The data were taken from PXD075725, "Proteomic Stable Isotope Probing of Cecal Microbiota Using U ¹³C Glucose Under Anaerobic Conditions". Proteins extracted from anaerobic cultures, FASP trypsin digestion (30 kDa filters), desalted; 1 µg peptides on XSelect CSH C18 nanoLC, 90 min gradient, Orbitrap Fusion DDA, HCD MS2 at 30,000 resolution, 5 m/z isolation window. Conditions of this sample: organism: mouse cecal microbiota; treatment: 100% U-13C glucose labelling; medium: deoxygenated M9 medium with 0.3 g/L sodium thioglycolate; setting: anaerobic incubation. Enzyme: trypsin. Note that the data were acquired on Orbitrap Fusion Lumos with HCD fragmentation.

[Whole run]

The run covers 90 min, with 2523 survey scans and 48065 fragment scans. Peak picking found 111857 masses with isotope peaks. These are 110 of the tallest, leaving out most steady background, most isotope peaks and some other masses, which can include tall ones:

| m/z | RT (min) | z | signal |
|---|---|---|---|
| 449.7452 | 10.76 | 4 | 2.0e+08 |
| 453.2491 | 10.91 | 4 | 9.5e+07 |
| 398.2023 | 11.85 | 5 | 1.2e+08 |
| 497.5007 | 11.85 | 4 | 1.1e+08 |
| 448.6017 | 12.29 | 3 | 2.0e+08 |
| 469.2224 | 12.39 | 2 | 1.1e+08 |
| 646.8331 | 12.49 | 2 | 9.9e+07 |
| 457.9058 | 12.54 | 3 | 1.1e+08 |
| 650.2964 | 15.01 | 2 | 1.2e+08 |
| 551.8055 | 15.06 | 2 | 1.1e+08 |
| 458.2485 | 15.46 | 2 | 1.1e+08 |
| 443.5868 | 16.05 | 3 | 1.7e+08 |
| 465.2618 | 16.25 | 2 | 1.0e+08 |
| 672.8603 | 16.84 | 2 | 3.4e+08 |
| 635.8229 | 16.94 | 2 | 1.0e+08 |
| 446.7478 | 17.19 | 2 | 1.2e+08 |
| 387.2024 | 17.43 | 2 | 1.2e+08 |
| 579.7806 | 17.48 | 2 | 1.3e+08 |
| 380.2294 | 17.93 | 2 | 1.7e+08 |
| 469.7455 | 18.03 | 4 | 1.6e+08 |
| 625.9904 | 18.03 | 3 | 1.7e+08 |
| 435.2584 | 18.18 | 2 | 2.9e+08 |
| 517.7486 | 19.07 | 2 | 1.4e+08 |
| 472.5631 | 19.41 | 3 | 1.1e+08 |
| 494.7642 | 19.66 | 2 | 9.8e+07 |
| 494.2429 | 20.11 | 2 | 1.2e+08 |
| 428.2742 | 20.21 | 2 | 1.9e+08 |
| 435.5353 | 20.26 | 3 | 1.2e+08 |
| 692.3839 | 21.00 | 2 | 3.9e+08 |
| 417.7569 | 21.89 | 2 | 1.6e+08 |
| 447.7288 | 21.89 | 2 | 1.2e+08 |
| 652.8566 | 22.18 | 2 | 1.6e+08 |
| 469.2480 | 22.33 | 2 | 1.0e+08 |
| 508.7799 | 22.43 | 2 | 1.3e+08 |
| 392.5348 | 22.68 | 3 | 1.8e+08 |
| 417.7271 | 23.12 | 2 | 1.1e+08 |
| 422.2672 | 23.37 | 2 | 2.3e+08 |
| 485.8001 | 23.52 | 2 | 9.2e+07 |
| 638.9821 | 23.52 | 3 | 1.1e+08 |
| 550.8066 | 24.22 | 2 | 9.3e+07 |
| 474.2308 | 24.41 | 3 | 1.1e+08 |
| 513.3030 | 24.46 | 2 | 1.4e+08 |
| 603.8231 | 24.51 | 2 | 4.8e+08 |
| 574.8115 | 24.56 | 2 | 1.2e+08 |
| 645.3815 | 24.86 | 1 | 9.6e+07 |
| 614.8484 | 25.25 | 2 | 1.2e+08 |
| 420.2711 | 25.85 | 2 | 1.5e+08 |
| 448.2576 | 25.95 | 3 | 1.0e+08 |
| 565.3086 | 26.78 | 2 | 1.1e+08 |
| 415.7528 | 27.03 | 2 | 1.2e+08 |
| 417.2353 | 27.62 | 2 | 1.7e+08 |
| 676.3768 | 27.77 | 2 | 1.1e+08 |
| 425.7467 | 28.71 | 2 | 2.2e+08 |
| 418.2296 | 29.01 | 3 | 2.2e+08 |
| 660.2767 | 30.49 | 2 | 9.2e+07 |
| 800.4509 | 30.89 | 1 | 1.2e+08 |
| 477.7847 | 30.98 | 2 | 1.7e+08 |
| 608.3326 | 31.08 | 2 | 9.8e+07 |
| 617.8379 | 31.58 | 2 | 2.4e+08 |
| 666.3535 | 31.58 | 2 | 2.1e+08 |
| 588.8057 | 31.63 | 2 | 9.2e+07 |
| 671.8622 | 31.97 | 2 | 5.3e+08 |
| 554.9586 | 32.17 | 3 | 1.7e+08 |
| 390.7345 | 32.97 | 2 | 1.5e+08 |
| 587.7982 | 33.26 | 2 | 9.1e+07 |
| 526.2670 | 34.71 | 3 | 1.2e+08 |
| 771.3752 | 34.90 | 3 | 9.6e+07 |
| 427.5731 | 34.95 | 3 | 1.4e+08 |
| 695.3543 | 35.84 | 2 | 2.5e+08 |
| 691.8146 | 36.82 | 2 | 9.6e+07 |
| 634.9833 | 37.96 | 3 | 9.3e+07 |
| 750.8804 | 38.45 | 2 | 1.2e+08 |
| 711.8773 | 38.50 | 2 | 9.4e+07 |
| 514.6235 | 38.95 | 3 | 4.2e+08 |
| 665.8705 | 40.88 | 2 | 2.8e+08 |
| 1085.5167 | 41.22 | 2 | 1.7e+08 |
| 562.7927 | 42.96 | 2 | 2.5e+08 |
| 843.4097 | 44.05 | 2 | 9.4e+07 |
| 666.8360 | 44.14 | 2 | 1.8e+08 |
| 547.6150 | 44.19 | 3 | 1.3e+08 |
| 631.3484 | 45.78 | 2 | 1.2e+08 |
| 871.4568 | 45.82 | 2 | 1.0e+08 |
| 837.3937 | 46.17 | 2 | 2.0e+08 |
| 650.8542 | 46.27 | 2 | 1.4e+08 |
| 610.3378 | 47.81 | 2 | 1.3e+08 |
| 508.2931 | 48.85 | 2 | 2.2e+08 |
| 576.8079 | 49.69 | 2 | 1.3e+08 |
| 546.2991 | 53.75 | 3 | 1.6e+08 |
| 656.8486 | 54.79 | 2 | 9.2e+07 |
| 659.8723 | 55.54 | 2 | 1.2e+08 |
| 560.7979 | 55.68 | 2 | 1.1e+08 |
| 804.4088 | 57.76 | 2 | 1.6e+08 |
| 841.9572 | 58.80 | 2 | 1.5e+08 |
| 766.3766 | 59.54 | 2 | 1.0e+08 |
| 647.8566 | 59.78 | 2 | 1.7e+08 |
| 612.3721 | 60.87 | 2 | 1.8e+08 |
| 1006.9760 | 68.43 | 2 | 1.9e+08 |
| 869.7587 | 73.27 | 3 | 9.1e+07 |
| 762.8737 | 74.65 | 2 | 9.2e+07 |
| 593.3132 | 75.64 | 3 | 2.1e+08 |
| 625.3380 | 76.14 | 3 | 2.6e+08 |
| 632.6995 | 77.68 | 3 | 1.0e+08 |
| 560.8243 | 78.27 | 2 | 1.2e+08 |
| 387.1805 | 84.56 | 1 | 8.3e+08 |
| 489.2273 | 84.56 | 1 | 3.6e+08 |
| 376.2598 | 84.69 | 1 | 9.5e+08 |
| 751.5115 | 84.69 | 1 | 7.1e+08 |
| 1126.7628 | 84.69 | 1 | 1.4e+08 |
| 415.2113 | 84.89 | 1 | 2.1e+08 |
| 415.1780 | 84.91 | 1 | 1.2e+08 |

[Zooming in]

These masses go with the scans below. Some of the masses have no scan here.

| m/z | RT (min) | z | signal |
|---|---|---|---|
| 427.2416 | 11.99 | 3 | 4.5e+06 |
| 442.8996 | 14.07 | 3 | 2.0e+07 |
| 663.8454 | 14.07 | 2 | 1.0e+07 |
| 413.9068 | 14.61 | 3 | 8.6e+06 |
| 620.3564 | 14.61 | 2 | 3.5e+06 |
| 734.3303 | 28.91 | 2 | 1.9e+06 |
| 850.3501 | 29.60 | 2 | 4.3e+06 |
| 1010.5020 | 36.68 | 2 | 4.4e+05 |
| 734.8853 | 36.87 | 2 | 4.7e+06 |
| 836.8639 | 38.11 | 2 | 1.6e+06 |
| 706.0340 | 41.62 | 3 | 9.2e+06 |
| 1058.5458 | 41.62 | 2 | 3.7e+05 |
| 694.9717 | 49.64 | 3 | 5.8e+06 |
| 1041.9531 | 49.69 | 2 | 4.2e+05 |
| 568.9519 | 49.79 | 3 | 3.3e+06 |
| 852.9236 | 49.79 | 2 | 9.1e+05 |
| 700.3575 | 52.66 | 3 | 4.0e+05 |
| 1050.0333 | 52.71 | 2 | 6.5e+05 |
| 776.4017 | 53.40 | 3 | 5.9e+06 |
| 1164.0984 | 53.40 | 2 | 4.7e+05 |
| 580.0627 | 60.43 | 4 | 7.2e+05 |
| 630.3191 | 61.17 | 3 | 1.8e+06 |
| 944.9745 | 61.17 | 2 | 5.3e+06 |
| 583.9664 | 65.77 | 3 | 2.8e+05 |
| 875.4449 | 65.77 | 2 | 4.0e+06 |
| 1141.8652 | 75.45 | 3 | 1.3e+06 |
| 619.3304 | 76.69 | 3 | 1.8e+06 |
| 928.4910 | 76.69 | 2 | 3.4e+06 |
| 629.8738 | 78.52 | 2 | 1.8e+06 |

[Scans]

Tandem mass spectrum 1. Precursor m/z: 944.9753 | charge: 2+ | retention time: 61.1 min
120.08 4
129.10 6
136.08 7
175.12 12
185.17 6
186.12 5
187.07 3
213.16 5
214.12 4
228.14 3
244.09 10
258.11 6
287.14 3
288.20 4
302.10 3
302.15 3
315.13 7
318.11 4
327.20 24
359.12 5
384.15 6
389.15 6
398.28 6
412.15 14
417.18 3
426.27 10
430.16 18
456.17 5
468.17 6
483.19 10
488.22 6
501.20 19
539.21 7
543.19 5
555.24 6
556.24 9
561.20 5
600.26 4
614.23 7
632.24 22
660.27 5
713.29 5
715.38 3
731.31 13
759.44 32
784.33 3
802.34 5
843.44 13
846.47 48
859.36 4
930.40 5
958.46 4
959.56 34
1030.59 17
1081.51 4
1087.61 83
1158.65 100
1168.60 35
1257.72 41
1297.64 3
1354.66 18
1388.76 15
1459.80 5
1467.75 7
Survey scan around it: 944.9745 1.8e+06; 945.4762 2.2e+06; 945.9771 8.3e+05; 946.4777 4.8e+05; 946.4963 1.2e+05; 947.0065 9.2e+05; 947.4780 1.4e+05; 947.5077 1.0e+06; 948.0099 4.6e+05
Ion assignments: y1 175.12; internal VL-CO 185.17; internal DA 187.07; internal VL 213.16; internal VAG 228.14; b3 244.09; internal ADA 258.11; a4 287.14; y2 288.20; internal DAD 302.10; internal AMV 302.15; b4 315.13; internal DAM 318.11; internal GDAD 359.12; internal ADAM 389.15; b5-H2O 412.15; internal DAMV 417.18; b5 430.16; b6-H2O 483.19; b6 501.20; b7-H2O 614.23; b7 632.24; b8-H2O 713.29; b8 731.31; y7 759.44; b9-H2O 784.33; b9 802.34; y8 846.47; b10 859.36; b11 930.40; y9 959.56; y10 1030.59; y11 1087.61; y12 1158.65; y13 1257.72; y14 1388.76; y15 1459.80
Possible identities:
  AGDADAMVAGALSPTSSVLR [very high, 99%]

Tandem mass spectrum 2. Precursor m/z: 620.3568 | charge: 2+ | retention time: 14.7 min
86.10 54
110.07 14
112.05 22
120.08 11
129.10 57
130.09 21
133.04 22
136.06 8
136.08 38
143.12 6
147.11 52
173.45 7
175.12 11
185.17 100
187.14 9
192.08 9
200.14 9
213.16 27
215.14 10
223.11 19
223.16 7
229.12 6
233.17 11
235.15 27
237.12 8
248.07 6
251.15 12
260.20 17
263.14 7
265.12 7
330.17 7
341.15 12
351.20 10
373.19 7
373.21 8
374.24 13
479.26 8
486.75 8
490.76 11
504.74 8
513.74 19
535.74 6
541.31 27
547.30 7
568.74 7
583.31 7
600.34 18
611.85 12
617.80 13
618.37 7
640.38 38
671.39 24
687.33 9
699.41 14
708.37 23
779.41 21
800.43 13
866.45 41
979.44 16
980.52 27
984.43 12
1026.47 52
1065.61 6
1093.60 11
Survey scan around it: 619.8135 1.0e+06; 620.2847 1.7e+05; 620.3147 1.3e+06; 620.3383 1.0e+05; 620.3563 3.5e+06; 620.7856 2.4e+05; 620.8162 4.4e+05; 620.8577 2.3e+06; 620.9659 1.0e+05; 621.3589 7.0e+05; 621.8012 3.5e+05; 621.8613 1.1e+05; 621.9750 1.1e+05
Ion assignments: imm L/I 86.10; y1-H2O 129.10; y1-NH3 130.09; y1 147.11; a2 185.17; b2 213.16; y2 260.20; internal PEN 341.15; y3 374.24; b9²⁺ 490.76; b5 541.31; b10²⁺ 547.30; y5-NH3 583.31; y5 600.34; parent-NH3²⁺ 611.85; b6 640.38; y6 699.41; b9 980.52; a10 1065.61; b10 1093.60
Possible identities:
  IVRGDVPENLK [very high, 99%]

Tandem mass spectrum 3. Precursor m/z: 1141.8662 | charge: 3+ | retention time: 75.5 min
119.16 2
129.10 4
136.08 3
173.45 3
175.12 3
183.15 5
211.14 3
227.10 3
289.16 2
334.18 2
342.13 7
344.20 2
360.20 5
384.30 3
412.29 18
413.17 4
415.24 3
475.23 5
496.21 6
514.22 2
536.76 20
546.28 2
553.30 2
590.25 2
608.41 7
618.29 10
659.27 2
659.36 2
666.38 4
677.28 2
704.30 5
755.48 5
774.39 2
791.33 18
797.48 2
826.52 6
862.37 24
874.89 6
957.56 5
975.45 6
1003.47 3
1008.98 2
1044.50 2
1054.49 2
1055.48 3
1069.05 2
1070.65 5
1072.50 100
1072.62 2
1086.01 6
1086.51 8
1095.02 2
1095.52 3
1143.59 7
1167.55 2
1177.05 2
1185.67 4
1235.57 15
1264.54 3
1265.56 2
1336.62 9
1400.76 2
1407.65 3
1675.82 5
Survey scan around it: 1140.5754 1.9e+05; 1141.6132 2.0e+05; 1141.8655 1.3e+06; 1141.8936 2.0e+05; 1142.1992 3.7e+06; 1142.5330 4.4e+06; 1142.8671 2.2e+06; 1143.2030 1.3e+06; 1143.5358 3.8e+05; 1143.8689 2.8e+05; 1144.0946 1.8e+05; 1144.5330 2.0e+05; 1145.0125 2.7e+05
Ion assignments: imm Y 136.08; y1 175.12; internal IP-CO 183.15; internal IP 211.14; internal PE 227.10; y2 289.16; internal DPE 342.13; internal PVF 344.20; y3 360.20; a4 384.30; b4 412.29; internal PEDA 413.17; internal PVFA 415.24; y4 475.23; internal PEDAT 514.22; y10²⁺ 536.76; internal PVFAM 546.28; y5 590.25; b6 608.41; y11²⁺ 618.29; internal PVFAML 659.36; internal PEDATY 677.28; y6 704.30; b7 755.48; y7 791.33; b8 826.52; y8 862.37; y16²⁺ 874.89; b9 957.56; y9 975.45; b18²⁺ 1008.98; b19²⁺ 1044.50; y10-H2O 1054.49; y10-NH3 1055.48; b10 1070.65; y10 1072.50; b20-H2O²⁺ 1086.01; b20-NH3²⁺ 1086.51; b20²⁺ 1095.02; b20²⁺ M+1 1095.52; b21-H2O²⁺ 1167.55; b11 1185.67; y11 1235.57; y12 1336.62; b13 1400.76; y13 1407.65; b15 1675.82
Possible identities:
  KLGIPVFAMLDTNC[Carbamidomethyl]DPEDATYPIASNDDANR [very high, 99%]

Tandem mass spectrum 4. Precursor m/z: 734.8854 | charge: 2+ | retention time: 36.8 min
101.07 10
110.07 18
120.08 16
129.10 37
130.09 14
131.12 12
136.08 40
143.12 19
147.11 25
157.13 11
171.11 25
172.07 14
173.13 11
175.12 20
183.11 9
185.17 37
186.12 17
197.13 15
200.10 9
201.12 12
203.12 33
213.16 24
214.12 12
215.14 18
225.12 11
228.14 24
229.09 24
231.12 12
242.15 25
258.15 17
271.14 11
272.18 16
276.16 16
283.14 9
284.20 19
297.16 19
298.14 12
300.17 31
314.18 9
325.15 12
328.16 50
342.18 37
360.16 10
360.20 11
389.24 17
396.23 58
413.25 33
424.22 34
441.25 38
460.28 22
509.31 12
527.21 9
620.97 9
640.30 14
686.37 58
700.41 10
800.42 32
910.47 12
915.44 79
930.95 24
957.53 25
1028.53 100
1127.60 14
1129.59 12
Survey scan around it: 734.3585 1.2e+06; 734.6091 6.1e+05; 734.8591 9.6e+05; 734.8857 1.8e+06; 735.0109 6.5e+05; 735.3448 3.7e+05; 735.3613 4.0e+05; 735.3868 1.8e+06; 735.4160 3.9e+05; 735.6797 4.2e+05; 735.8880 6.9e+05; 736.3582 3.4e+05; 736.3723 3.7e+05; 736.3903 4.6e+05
Ion assignments: y1-H2O 129.10; y1-NH3 130.09; a2 143.12; y1 147.11; b2 171.11; internal GN 172.07; internal VI-CO 185.17; internal NV-CO 186.12; internal VI 213.16; internal NV 214.12; b3 228.14; internal GGN 229.09; y2-H2O 258.15; internal GNV 271.14; y2 276.16; internal PEA 298.14; a4 314.18; b4-NH3 325.15; internal GGNV 328.16; b4 342.18; y3 389.24; a5 413.25; b5-NH3 424.22; b5 441.25; y4 460.28; y6 686.37; y7 800.42; y8 915.44; y9 1028.53; y10 1127.60
Possible identities:
  IGGNVIDNPEALEK [very high, 99%]

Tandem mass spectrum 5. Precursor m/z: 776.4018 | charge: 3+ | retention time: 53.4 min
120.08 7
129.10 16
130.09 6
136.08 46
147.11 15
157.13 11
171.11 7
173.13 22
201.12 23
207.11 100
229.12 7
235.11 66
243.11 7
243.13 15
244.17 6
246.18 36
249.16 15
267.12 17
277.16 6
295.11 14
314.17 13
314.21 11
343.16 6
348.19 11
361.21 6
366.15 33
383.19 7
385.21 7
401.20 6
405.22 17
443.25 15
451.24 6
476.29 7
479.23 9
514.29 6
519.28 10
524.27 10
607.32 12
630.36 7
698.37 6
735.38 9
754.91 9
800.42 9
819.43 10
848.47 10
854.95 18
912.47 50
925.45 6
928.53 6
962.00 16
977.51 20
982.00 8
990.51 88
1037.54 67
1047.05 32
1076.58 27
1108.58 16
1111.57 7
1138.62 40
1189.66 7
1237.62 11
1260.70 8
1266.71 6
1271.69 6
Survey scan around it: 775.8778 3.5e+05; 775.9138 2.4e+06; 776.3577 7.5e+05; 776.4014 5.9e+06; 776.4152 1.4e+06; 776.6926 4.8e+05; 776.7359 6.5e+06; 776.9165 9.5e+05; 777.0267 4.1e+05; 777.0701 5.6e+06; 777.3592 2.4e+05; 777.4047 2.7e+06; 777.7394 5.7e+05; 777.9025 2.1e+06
Ion assignments: y1-H2O 129.10; y1-NH3 130.09; imm Y 136.08; y1 147.11; internal IG 171.11; a2 207.11; b2 235.11; internal NQ 243.11; y2 246.18; internal YI-CO 249.16; internal YI 277.16; internal GVDA 343.16; b3 348.19; y3 361.21; internal IGVD 385.21; b4 405.22; y4 524.27; y18³⁺ 698.37; y12²⁺ 754.91; y6 800.42; y13²⁺ 819.43; y14²⁺ 854.95; y15²⁺ 912.47; y16²⁺ 962.00; y17-NH3²⁺ 982.00; y17²⁺ 990.51; y18²⁺ 1047.05; y9 1138.62; y10 1266.71
Possible identities:
  AYIGVDAENQKPQIYIYDVK [very high, 99%]

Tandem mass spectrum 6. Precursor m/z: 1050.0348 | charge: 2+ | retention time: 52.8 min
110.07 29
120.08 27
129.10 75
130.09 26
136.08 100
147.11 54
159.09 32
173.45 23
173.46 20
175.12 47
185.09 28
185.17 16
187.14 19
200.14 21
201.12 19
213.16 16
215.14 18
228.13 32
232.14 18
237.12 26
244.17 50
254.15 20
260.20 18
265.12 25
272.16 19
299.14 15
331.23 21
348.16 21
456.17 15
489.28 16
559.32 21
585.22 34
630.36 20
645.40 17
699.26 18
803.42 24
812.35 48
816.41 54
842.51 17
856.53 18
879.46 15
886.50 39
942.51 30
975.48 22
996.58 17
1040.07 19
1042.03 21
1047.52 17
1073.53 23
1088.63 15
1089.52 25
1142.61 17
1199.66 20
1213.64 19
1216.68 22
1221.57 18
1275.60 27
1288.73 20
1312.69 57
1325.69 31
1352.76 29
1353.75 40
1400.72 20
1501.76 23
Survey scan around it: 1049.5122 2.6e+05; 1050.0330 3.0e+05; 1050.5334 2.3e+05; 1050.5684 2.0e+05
Ion assignments: y1-H2O 129.10; y1-NH3 130.09; y1 147.11; a2 185.09; internal GVA 228.13; y2 260.20; y3 331.23; b4 456.17; b5 585.22; y7 645.40; b6 699.26; b7 812.35; y11 1088.63; y12-NH3 1199.66
Possible identities:
  [Gln->pyro-Glu]-QTENENLAQSIKDGTGVAIK [very high, 99%]

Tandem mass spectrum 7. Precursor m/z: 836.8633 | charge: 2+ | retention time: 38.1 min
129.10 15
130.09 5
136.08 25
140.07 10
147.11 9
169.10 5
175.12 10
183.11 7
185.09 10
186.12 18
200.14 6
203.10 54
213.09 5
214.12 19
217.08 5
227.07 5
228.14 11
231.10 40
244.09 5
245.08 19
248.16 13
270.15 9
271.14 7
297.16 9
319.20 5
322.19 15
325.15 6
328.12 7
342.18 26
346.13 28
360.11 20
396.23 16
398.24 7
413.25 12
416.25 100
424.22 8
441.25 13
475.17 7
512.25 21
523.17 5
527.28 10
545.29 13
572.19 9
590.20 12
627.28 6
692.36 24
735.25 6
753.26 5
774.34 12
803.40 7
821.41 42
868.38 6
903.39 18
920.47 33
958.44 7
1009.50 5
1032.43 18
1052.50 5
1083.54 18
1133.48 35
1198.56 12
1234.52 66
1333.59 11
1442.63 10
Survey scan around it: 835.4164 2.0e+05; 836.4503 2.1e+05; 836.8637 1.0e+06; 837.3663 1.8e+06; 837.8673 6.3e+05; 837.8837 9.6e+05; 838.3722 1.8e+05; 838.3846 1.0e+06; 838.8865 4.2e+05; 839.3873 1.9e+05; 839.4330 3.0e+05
Ion assignments: y1-H2O 129.10; y1-NH3 130.09; imm Y 136.08; y1 147.11; internal PA 169.10; a2 203.10; b2-H2O 213.09; internal ED-CO 217.08; internal ED-H2O 227.07; b2 231.10; internal ED 245.08; y2 248.16; internal PAT 270.15; y3 319.20; b3-H2O 328.12; b3 346.13; internal DED 360.11; y4-H2O 398.24; y4 416.25; b4 475.17; internal DEDY 523.17; y5-H2O 527.28; y5 545.29; b5-H2O 572.19; b5 590.20; y6 692.36; b6-H2O 735.25; b6 753.26; y7-H2O 803.40; y7 821.41; y8 920.47; y9 1083.54; y10 1198.56; y12 1442.63
Possible identities:
  TEDEDYVEFEPATK [very high, 99%]

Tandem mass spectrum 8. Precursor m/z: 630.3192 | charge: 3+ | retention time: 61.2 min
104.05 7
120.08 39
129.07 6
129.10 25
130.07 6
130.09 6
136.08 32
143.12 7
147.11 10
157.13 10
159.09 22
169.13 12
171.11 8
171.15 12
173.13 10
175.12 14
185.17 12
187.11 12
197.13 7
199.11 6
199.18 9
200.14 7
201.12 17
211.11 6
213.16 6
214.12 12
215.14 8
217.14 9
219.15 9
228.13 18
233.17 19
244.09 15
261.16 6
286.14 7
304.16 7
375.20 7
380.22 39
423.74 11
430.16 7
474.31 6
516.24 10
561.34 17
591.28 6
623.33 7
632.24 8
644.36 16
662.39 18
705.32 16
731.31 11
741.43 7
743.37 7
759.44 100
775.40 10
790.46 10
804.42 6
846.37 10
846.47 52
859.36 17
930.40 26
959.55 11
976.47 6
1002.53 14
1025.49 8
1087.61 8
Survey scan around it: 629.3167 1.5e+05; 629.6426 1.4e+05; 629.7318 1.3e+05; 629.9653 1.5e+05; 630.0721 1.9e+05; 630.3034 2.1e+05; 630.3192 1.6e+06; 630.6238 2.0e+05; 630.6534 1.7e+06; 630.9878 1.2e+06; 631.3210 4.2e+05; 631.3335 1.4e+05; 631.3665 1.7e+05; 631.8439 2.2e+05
The same neutral mass as scan 1, at another charge and at about the same time. The peaks in common include that scan's b8, b10, b11, y1, y7, y8, y9 and y11.
Ion assignments: imm M 104.05; b2 129.07; internal VA-CO 143.12; internal VA 171.11; internal LS-CO 173.13; y1 175.12; internal VL-CO 185.17; internal SV 187.11; internal PT 199.11; internal LS 201.12; internal VL 213.16; internal VAG 228.13; b3 244.09; internal SPT 286.14; y7²⁺ 380.22; y8²⁺ 423.74; b5 430.16; y4 474.31; y5 561.34; b7 632.24; y6 662.39; b8 731.31; y7-H2O 741.43; y7 759.44; y8 846.47; b10 859.36; b11 930.40; y9 959.55; y11 1087.61
Possible identities:
  AGDADAMVAGALSPTSSVLR [very high, 99%]

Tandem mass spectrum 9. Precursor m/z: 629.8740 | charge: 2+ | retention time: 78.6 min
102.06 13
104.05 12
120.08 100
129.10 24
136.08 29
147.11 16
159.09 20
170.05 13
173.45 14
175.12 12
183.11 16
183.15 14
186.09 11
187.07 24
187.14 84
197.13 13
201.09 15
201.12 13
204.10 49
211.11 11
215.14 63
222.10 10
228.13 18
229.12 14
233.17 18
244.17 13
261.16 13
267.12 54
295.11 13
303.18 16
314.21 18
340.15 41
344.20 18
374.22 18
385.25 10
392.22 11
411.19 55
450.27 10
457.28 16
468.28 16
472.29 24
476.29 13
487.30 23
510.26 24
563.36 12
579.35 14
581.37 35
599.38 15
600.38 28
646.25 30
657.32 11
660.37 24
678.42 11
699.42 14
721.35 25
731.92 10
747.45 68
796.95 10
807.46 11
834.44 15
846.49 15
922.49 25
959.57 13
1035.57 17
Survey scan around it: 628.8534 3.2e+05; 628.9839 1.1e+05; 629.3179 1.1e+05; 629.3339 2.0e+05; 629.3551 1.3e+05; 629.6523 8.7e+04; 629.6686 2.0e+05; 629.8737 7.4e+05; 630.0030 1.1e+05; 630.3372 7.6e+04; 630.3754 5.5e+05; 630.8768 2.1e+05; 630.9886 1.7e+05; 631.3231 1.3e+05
Ion assignments: imm F 120.08; y2-H2O 186.09; y2-NH3 187.07; a2 187.14; b2-H2O 197.13; y2 204.10; b2 215.14; b3 314.21; internal PVF 344.20; b4 385.25; internal LPVF 457.28; b5-H2O 468.28; b6-H2O 581.37; b6 599.38; y6 660.37; b7-H2O 678.42
Possible identities:
  TLVATLPVFLNA [high, 85%]

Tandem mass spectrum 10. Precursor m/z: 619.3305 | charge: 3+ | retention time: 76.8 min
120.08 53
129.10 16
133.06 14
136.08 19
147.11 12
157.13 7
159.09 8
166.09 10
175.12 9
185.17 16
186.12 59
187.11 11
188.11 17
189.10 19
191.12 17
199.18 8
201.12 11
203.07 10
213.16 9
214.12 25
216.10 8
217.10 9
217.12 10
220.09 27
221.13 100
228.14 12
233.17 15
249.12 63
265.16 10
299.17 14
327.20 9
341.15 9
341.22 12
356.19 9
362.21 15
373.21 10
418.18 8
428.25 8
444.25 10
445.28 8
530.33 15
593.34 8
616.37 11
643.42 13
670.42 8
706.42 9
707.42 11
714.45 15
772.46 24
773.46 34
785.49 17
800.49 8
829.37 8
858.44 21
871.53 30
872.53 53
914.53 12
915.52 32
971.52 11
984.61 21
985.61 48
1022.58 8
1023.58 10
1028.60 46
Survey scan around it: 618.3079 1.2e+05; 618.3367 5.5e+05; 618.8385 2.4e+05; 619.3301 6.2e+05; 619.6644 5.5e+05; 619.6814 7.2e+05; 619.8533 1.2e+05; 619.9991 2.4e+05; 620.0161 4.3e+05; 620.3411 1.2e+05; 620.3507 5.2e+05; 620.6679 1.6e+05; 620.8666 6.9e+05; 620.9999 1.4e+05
Ion assignments: y1 175.12; b3 299.17; y4 530.33; y5 643.42; y6 714.45; y7 785.49; b9 829.37; y8 914.53
Possible identities:
  NALAETGGDIEAAIEIIR [high, 90%]

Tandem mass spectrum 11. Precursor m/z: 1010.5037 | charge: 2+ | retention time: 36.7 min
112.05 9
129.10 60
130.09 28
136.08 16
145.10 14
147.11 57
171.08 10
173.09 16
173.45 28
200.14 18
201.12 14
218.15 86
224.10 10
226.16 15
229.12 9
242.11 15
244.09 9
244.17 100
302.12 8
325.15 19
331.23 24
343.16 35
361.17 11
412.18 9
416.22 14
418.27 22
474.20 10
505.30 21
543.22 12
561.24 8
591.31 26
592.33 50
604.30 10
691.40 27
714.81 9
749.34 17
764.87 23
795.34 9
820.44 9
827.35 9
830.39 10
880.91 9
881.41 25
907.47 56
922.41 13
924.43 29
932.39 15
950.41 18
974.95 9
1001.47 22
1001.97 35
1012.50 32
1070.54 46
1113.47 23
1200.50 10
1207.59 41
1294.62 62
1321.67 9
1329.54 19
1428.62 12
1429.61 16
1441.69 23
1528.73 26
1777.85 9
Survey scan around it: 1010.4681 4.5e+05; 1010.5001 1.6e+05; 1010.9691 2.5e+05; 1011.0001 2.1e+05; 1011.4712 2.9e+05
Ion assignments: y1-H2O 129.10; y1-NH3 130.09; y1 147.11; a2 201.12; y2-H2O 226.16; b2 229.12; y2 244.17; y13 1321.67
Possible identities:
  LDEAQAAGADHVGGEELIPK [low, 60%]
Likely also present: ATSTMSFSHYSEVSSSIAK, charge 2, m/z 1010.47; its peaks: b2 173.09; y2 218.15; y3 331.23; b4 361.17; y4 418.27; y5 505.30; y6 592.33; y7 691.40; y8 820.44; y9 907.47; b9 950.41; y10 1070.54; b10 1113.47; b11 1200.50; y11 1207.59; y12 1294.62; b12 1329.54; b13 1428.62; y13 1441.69; y14 1528.73

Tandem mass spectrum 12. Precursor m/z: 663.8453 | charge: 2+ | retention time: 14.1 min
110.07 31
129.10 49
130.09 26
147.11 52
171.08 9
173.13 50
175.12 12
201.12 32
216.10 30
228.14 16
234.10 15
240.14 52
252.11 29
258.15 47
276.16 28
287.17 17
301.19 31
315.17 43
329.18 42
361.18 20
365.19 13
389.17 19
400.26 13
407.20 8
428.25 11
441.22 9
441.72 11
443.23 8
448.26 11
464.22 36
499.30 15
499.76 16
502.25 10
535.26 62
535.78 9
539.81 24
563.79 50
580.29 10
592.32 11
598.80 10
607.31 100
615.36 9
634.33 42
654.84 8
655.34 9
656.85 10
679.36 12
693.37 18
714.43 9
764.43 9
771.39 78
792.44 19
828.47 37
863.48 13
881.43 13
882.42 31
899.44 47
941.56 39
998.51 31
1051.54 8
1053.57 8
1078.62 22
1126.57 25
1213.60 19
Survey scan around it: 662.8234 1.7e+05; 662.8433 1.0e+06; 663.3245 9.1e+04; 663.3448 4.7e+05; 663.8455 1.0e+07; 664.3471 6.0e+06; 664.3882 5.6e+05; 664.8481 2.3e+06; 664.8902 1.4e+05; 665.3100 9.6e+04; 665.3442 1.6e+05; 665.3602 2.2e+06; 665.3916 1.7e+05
Ion assignments: imm H 110.07; y1-H2O 129.10; y1-NH3 130.09; y1 147.11; a2 173.13; b2 201.12; internal SGA 216.10; internal VQ 228.14; b3-H2O 240.14; b3 258.15; y2 276.16; a4 301.19; internal SGAV 315.17; b4 329.18; internal VQH 365.19; a5 400.26; y3 407.20; b5 428.25; y8-H2O²⁺ 441.22; y8-NH3²⁺ 441.72; y4 464.22; y9²⁺ 499.76; y5 535.26; y11²⁺ 563.79; y12-NH3²⁺ 598.80; y12²⁺ 607.31; y6 634.33; parent-H2O²⁺ 654.84; parent-NH3²⁺ 655.34; b7 693.37; y7 771.39; b8 792.44; b9 863.48; y8-H2O 881.43; y8-NH3 882.42; y8 899.44; y9 998.51; b11 1051.54; y11 1126.57; y12 1213.60
Possible identities:
  ISGAVQHVAGMEK [very high, 99%]

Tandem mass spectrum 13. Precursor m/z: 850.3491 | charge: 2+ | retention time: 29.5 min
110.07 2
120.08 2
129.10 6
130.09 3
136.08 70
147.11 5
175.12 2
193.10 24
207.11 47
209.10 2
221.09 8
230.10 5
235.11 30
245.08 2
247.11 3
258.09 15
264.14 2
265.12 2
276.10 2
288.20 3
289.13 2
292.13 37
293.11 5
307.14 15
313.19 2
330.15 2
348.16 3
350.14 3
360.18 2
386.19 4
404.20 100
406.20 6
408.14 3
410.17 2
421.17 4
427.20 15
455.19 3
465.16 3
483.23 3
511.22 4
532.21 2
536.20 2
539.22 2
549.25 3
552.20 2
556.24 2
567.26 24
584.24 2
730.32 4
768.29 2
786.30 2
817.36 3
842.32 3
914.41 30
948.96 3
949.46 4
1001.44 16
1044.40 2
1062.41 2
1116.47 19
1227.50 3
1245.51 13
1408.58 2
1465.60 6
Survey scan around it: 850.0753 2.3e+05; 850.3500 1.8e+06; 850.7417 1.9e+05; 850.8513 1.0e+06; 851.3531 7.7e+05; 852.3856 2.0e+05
Ion assignments: y1-H2O 129.10; y1-NH3 130.09; imm Y 136.08; y1 147.11; internal GY-CO 193.10; a2 207.11; internal GY 221.09; internal PC[Carbamidomethyl]-CO 230.10; b2 235.11; internal ED 245.08; internal PC[Carbamidomethyl] 258.09; a3 264.14; internal YE-CO 265.12; y2-H2O 289.13; b3 292.13; internal YE 293.11; y2 307.14; internal PSY-H2O 330.15; internal PSY 348.16; internal GYE 350.14; y3-H2O 386.19; y3 404.20; internal YED 408.14; internal AGYE 421.17; a4 427.20; b4 455.19; internal GYED 465.16; internal PSYY 511.22; y4-H2O 549.25; a5 556.24; y4 567.26; b5 584.24; y5 730.32; b7-H2O 768.29; b7 786.30; y6 817.36; y7 914.41; y8 1001.44; y9 1116.47; y10-H2O 1227.50; y10 1245.51; y11 1408.58; y12 1465.60
Possible identities:
  YAGYEDSPSYYPC[Carbamidomethyl]K [very high, 99%]

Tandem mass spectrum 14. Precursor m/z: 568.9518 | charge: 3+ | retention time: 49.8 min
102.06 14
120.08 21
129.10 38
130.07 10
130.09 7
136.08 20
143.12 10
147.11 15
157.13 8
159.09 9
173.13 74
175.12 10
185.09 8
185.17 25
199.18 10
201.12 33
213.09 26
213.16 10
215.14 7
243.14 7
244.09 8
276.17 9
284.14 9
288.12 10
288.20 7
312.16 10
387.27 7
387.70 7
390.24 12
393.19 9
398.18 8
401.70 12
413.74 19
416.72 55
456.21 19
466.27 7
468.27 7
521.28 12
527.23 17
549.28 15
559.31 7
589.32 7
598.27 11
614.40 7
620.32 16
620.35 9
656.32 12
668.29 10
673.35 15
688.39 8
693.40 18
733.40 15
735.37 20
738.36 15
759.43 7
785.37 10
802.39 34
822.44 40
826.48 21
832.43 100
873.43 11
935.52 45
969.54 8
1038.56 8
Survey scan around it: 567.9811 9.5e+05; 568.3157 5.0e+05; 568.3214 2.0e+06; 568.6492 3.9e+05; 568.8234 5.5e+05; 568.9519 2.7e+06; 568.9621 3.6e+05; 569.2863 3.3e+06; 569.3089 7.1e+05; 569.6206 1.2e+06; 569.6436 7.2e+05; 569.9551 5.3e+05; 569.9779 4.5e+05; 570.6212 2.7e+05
Ion assignments: imm E 102.06; imm F 120.08; y1-H2O 129.10; y1-NH3 130.09; y1 147.11; imm W 159.09; y2-NH3 201.12; b2 276.17; internal PDV 312.16; y4 390.24; b6-NH3²⁺ 393.19; internal PWN 398.18; b6²⁺ 401.70; y8²⁺ 416.72; y5 521.28; internal PWNE 527.23; b4 559.31; internal PWNEA 598.27; y6 620.35; b5-NH3 656.32; b5 673.35; y7 735.37; b6-NH3 785.37; b6 802.39; y8 832.43; b7 873.43
Possible identities:
  KFPWNEAPDVMTAAK [very high, 99%]

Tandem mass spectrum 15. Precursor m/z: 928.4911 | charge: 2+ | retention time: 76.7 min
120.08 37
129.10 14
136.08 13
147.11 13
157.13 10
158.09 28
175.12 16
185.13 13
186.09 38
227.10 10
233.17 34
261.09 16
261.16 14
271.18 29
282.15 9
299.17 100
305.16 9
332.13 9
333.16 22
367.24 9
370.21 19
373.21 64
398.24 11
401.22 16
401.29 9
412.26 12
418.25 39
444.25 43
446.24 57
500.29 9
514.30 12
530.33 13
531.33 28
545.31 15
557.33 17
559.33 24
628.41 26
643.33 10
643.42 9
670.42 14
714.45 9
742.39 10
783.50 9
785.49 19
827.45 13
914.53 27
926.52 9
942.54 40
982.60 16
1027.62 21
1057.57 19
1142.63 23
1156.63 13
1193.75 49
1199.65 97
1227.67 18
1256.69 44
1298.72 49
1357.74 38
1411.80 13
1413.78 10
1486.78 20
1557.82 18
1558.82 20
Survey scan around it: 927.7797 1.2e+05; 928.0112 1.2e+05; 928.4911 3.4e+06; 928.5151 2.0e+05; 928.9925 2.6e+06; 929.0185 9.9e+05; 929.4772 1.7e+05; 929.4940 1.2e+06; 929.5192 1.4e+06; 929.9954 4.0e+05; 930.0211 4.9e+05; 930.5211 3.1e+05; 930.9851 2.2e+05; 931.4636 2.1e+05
The same neutral mass as scan 10, in a different charge state and at about the same time. Recurring here: that scan's b3, y1, y4, y5, y6, y7 and y8.
Ion assignments: internal AL-CO 157.13; a2 158.09; y1 175.12; internal AL 185.13; b2 186.09; a3 271.18; b3-NH3 282.15; b3 299.17; b4 370.21; y3 401.29; y4 530.33; y5 643.42; y6 714.45; y7 785.49; y16-NH3²⁺ 827.45; y8 914.53; y9 1027.62; y12 1256.69; y13 1357.74; y14 1486.78; y15 1557.82; y15 M+1 1558.82
Possible identities:
  NALAETGGDIEAAIEIIR [very high, 99%]

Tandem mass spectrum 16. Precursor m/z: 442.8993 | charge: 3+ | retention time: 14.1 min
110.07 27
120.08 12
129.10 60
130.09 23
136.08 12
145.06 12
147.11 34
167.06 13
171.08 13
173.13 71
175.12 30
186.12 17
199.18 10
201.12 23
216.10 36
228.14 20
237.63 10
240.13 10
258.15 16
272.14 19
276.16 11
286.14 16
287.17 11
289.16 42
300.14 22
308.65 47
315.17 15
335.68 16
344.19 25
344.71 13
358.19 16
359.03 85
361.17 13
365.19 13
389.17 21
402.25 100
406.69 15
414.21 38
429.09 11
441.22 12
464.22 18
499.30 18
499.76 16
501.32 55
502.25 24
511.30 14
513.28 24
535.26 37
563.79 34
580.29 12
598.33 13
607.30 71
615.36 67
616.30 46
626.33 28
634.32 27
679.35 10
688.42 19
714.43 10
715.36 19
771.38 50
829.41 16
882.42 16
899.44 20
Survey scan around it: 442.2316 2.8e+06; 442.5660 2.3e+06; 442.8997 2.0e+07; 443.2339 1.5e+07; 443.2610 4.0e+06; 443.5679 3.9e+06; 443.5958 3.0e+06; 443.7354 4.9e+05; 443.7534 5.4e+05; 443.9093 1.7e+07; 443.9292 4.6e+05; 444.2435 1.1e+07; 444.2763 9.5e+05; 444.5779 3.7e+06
Same neutral mass as scan 12, at another charge and at about the same time. The peaks in common include that scan's y4, y5, y6, y7, y8, y9²⁺, y11²⁺ and y12²⁺.
Ion assignments: imm H 110.07; y1-H2O 129.10; y1-NH3 130.09; y1 147.11; a2 173.13; b2 201.12; internal SGA 216.10; internal GAV 228.14; b3-H2O 240.13; b3 258.15; y2 276.16; internal SGAV 315.17; internal VQH 365.19; y8-H2O²⁺ 441.22; y4 464.22; y9²⁺ 499.76; y5 535.26; y11²⁺ 563.79; y12²⁺ 607.30; y6 634.32; y7 771.38; y8-NH3 882.42; y8 899.44
Possible identities:
  ISGAVQHVAGMEK [very high, 99%]

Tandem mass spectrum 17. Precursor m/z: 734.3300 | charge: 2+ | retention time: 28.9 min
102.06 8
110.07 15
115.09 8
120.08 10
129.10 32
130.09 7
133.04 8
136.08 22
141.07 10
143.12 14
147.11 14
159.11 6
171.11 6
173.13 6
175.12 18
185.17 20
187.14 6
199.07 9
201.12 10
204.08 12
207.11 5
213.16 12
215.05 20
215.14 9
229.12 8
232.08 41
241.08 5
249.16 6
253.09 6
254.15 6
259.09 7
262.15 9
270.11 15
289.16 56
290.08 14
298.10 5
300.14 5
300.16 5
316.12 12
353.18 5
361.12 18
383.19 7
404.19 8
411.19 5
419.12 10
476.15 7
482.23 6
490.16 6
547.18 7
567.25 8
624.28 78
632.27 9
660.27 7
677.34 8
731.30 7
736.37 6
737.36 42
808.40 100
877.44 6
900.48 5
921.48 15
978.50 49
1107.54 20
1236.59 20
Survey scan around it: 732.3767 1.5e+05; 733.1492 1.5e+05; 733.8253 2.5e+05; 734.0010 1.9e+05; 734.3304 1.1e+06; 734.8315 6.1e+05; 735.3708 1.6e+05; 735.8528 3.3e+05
Ion assignments: imm E 102.06; imm C(cam) 133.04; imm Y 136.08; internal GI-CO 143.12; internal GI 171.11; y1 175.12; a2 204.08; b2 232.08; internal EE-H2O 241.08; internal EE 259.09; y2 289.16; internal C[Carbamidomethyl]E 290.08; internal EEG-H2O 298.10; internal EGI 300.16; internal EEG 316.12; b3 361.12; y3 404.19; internal C[Carbamidomethyl]EE 419.12; internal C[Carbamidomethyl]EEG 476.15; b4 490.16; b5 547.18; y4 567.25; y5 624.28; a6 632.27; b6 660.27; b7 731.30; y6 737.36; y7 808.40; y8 921.48; y9 978.50; y10 1107.54; y11 1236.59
Possible identities:
  AC[Carbamidomethyl]EEGIAIGYDNR [very high, 99%]

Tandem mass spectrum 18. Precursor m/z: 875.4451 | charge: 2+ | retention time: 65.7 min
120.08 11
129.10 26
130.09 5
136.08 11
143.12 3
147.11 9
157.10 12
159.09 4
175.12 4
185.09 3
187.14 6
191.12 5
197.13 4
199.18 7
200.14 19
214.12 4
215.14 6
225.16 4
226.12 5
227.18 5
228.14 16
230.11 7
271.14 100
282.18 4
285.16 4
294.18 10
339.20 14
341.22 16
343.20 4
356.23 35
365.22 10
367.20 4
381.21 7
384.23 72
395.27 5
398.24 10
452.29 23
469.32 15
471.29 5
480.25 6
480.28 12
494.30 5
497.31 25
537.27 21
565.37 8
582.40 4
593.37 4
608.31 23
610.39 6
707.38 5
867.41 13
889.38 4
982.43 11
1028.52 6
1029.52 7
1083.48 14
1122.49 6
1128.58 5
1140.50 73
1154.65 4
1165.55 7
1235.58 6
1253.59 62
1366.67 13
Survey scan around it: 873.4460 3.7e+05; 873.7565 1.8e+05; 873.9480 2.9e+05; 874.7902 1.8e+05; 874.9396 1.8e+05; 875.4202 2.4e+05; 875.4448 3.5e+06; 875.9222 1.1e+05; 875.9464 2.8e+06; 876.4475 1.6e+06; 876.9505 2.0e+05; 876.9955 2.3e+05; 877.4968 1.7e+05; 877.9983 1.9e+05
Ion assignments: imm F 120.08; a2 129.10; y1-NH3 130.09; y1 147.11; b2 157.10; internal LI-CO 199.18; internal NL-CO 200.14; internal VN 214.12; internal LI 227.18; internal NL 228.14; b3 271.14; y2 294.18; internal NLI 341.22; a4 356.23; y3 365.22; b4-NH3 367.20; b4 384.23; a5 469.32; y4 480.25; b5-NH3 480.28; b5 497.31; y5 537.27; a6 582.40; b6-NH3 593.37; y6 608.31; b6 610.39; y7 707.38; y8 867.41; y9 982.43; y10 1083.48; y11-H2O 1122.49; y11 1140.50; y12-H2O 1235.58; y12 1253.59; y13 1366.67
Possible identities:
  GVNLILGTDC[Carbamidomethyl]VAGDAFK [very high, 99%]

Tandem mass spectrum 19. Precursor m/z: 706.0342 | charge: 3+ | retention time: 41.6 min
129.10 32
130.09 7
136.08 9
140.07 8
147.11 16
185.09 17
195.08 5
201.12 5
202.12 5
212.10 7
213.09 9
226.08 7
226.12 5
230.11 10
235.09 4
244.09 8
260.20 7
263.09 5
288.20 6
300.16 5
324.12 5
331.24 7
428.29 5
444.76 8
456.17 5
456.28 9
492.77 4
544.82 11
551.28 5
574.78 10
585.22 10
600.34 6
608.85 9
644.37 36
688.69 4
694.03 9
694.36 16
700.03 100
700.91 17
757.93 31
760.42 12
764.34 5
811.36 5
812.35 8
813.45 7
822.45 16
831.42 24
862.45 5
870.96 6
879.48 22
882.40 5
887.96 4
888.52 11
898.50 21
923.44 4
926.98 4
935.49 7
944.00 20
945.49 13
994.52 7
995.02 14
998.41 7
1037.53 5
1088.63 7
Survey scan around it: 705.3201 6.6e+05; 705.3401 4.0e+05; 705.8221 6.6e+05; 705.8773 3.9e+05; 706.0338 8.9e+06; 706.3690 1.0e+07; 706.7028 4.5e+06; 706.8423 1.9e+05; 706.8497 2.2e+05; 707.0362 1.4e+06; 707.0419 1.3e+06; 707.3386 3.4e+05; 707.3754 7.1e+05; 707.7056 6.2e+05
Compared with scan 6, the neutral mass is about 17.03 Da heavier. Shared peaks include that scan's y1, y2, y3 and y11.
Ion assignments: y1-H2O 129.10; y1-NH3 130.09; y1 147.11; internal SI 201.12; a2 202.12; b2-H2O 212.10; b2-NH3 213.09; internal EN-H2O 226.08; b2 230.11; internal EN 244.09; y2 260.20; y3 331.24; y9²⁺ 444.76; b4-NH3 456.17; y11²⁺ 544.82; b5-NH3 585.22; y12-NH3²⁺ 600.34; y12²⁺ 608.85; y13²⁺ 644.37; parent-H2O³⁺ 700.03; y14²⁺ 700.91; y15²⁺ 757.93; y8 760.42; b7-H2O 811.36; b7-NH3 812.35; y16-H2O²⁺ 813.45; y16²⁺ 822.45; y17-NH3²⁺ 870.96; y17²⁺ 879.48; b8-H2O 882.40; y9 888.52; y18-NH3²⁺ 935.49; y18²⁺ 944.00; y19²⁺ 994.52; y19²⁺ M+1 995.02; y11 1088.63
Possible identities:
  QTENENLAQSIKDGTGVAIK [very high, 99%]

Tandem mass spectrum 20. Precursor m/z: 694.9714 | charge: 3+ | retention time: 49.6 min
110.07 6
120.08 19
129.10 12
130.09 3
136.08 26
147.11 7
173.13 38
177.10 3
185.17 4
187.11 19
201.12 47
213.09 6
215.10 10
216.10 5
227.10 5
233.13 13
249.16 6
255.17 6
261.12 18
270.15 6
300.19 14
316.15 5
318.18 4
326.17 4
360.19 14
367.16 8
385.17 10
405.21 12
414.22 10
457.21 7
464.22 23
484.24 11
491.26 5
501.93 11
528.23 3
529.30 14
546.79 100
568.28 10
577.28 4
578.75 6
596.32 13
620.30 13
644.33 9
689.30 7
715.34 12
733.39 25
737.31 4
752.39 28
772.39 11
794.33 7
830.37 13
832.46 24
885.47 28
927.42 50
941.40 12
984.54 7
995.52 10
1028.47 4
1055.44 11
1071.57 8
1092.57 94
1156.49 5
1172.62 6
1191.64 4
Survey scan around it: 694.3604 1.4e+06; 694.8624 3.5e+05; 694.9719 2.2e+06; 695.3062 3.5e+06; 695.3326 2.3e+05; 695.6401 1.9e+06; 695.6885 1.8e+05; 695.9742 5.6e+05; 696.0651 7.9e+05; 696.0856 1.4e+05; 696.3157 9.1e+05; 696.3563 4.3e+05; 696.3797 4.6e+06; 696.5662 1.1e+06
Ion assignments: imm H 110.07; imm F 120.08; y1-H2O 129.10; y1-NH3 130.09; imm Y 136.08; y1 147.11; a2 249.16; y3 318.18; y4 405.21; b3 414.22; y8²⁺ 464.22; b8²⁺ 528.23; y5 568.28; b4 577.28; b9²⁺ 578.75; parent-NH3³⁺ 689.30; y6 715.34; b5 737.31; b6 794.33; y7 830.37; y8 927.42; b7 941.40; y9 1028.47; b8 1055.44; b9 1156.49
Possible identities:
  YLHYC[Carbamidomethyl]GFNTPDFYSGNK [very high, 99%]
Likely also present: DVTSVLQDPDGLK, charge 2, m/z 693.86; its peaks: b2 215.10; b3 316.15; y5 529.30; y6 644.33; y7 772.39; y8 885.47; y9 984.54; y10 1071.57; y11 1172.62

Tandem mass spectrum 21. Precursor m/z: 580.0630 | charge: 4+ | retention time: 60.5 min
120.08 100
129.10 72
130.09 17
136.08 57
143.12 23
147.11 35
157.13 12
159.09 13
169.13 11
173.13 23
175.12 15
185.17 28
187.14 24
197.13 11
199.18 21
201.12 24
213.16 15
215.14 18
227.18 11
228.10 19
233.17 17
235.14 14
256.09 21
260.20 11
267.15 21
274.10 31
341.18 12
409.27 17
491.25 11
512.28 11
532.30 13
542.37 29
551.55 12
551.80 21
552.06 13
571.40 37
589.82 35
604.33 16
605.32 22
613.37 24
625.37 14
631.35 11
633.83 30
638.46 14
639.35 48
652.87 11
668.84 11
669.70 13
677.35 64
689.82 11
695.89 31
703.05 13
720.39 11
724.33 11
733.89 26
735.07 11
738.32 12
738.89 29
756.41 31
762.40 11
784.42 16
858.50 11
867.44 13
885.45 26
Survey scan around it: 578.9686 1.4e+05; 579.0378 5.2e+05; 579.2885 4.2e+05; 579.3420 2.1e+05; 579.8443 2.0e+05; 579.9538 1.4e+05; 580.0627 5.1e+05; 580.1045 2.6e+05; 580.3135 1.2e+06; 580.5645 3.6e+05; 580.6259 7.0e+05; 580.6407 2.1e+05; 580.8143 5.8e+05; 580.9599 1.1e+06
Ion assignments: imm F 120.08; y1-H2O 129.10; y1-NH3 130.09; y1 147.11; y7²⁺ 409.27; y9²⁺ 532.30; y5 542.37; y19⁴⁺ 551.55; y19⁴⁺ M+1 551.80; y19⁴⁺ M+2 552.06; y10²⁺ 589.82; y16³⁺ 631.35; y11²⁺ 639.35; y17³⁺ 669.70; y12²⁺ 695.89; y19³⁺ 735.07
Possible identities:
  NPVDMKEILVDMDFKPGIKK [very high, 99%]
Likely also present: DGTLSGPNLEMLDHLK, charge 3, m/z 580.63; its peaks: y2 260.20; b3 274.10; y4 512.28; y5 625.37; y6 756.41; y7 885.45

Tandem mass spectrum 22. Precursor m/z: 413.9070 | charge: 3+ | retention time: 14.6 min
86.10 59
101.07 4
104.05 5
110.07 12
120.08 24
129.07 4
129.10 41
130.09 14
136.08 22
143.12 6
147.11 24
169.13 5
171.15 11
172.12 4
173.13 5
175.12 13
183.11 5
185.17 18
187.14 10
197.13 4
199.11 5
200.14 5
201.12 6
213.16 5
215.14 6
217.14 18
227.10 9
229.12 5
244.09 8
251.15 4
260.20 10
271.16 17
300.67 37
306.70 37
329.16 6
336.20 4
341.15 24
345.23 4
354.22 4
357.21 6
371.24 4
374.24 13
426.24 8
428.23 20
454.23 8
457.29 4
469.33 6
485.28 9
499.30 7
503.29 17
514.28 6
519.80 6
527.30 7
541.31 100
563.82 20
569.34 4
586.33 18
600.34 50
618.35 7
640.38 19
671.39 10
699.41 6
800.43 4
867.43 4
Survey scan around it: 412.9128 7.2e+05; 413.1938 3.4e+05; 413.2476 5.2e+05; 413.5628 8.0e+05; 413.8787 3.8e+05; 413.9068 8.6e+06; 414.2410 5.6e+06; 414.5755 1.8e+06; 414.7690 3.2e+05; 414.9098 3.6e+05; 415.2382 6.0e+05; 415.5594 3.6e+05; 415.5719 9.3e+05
The same neutral mass as scan 2, in a different charge state and at about the same time. The peaks in common include scan 2's b2, b5, b6, y1, y2, y3 and y5.
Ion assignments: imm L/I 86.10; y1-H2O 129.10; y1-NH3 130.09; y1 147.11; internal VP-CO 169.13; a2 185.17; internal VP 197.13; internal PE-CO 199.11; b2 213.16; internal PE 227.10; internal EN 244.09; y2 260.20; b5²⁺ 271.16; y5²⁺ 300.67; internal RGD 329.16; internal PEN 341.15; y3-NH3 357.21; y3 374.24; internal VRGD 428.23; internal PENL 454.23; y4-H2O 485.28; y4 503.29; y9²⁺ 514.28; b5 541.31; y10²⁺ 563.82; y5 600.34; b6 640.38
Possible identities:
  IVRGDVPENLK [very high, 99%]

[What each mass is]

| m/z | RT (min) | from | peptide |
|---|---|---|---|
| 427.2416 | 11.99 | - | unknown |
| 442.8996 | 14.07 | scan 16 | ISGAVQHVAGMEK |
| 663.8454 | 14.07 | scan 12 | ISGAVQHVAGMEK |
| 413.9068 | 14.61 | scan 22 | IVRGDVPENLK |
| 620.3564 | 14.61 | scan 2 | IVRGDVPENLK |
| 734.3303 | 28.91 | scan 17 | AC[Carbamidomethyl]EEGIAIGYDNR |
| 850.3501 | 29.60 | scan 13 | YAGYEDSPSYYPC[Carbamidomethyl]K |
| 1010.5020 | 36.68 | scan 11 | LDEAQAAGADHVGGEELIPK (uncertain) |
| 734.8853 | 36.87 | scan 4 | IGGNVIDNPEALEK |
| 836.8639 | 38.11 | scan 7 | TEDEDYVEFEPATK |
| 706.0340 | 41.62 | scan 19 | QTENENLAQSIKDGTGVAIK |
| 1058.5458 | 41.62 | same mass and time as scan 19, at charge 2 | QTENENLAQSIKDGTGVAIK |
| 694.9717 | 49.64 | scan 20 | YLHYC[Carbamidomethyl]GFNTPDFYSGNK |
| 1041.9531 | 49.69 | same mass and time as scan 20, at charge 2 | YLHYC[Carbamidomethyl]GFNTPDFYSGNK |
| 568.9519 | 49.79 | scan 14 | KFPWNEAPDVMTAAK |
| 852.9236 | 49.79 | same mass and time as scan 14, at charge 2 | KFPWNEAPDVMTAAK |
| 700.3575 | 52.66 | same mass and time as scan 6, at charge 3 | [Gln->pyro-Glu]-QTENENLAQSIKDGTGVAIK |
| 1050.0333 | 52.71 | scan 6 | [Gln->pyro-Glu]-QTENENLAQSIKDGTGVAIK |
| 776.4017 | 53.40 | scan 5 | AYIGVDAENQKPQIYIYDVK |
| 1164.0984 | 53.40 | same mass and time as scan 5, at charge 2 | AYIGVDAENQKPQIYIYDVK |
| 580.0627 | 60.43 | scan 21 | NPVDMKEILVDMDFKPGIKK |
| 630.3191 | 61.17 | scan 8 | AGDADAMVAGALSPTSSVLR |
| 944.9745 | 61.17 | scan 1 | AGDADAMVAGALSPTSSVLR |
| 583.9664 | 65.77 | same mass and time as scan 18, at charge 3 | GVNLILGTDC[Carbamidomethyl]VAGDAFK |
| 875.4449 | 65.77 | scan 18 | GVNLILGTDC[Carbamidomethyl]VAGDAFK |
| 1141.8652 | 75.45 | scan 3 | KLGIPVFAMLDTNC[Carbamidomethyl]DPEDATYPIASNDDANR |
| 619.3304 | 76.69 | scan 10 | NALAETGGDIEAAIEIIR |
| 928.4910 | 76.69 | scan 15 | NALAETGGDIEAAIEIIR |
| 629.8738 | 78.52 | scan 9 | TLVATLPVFLNA |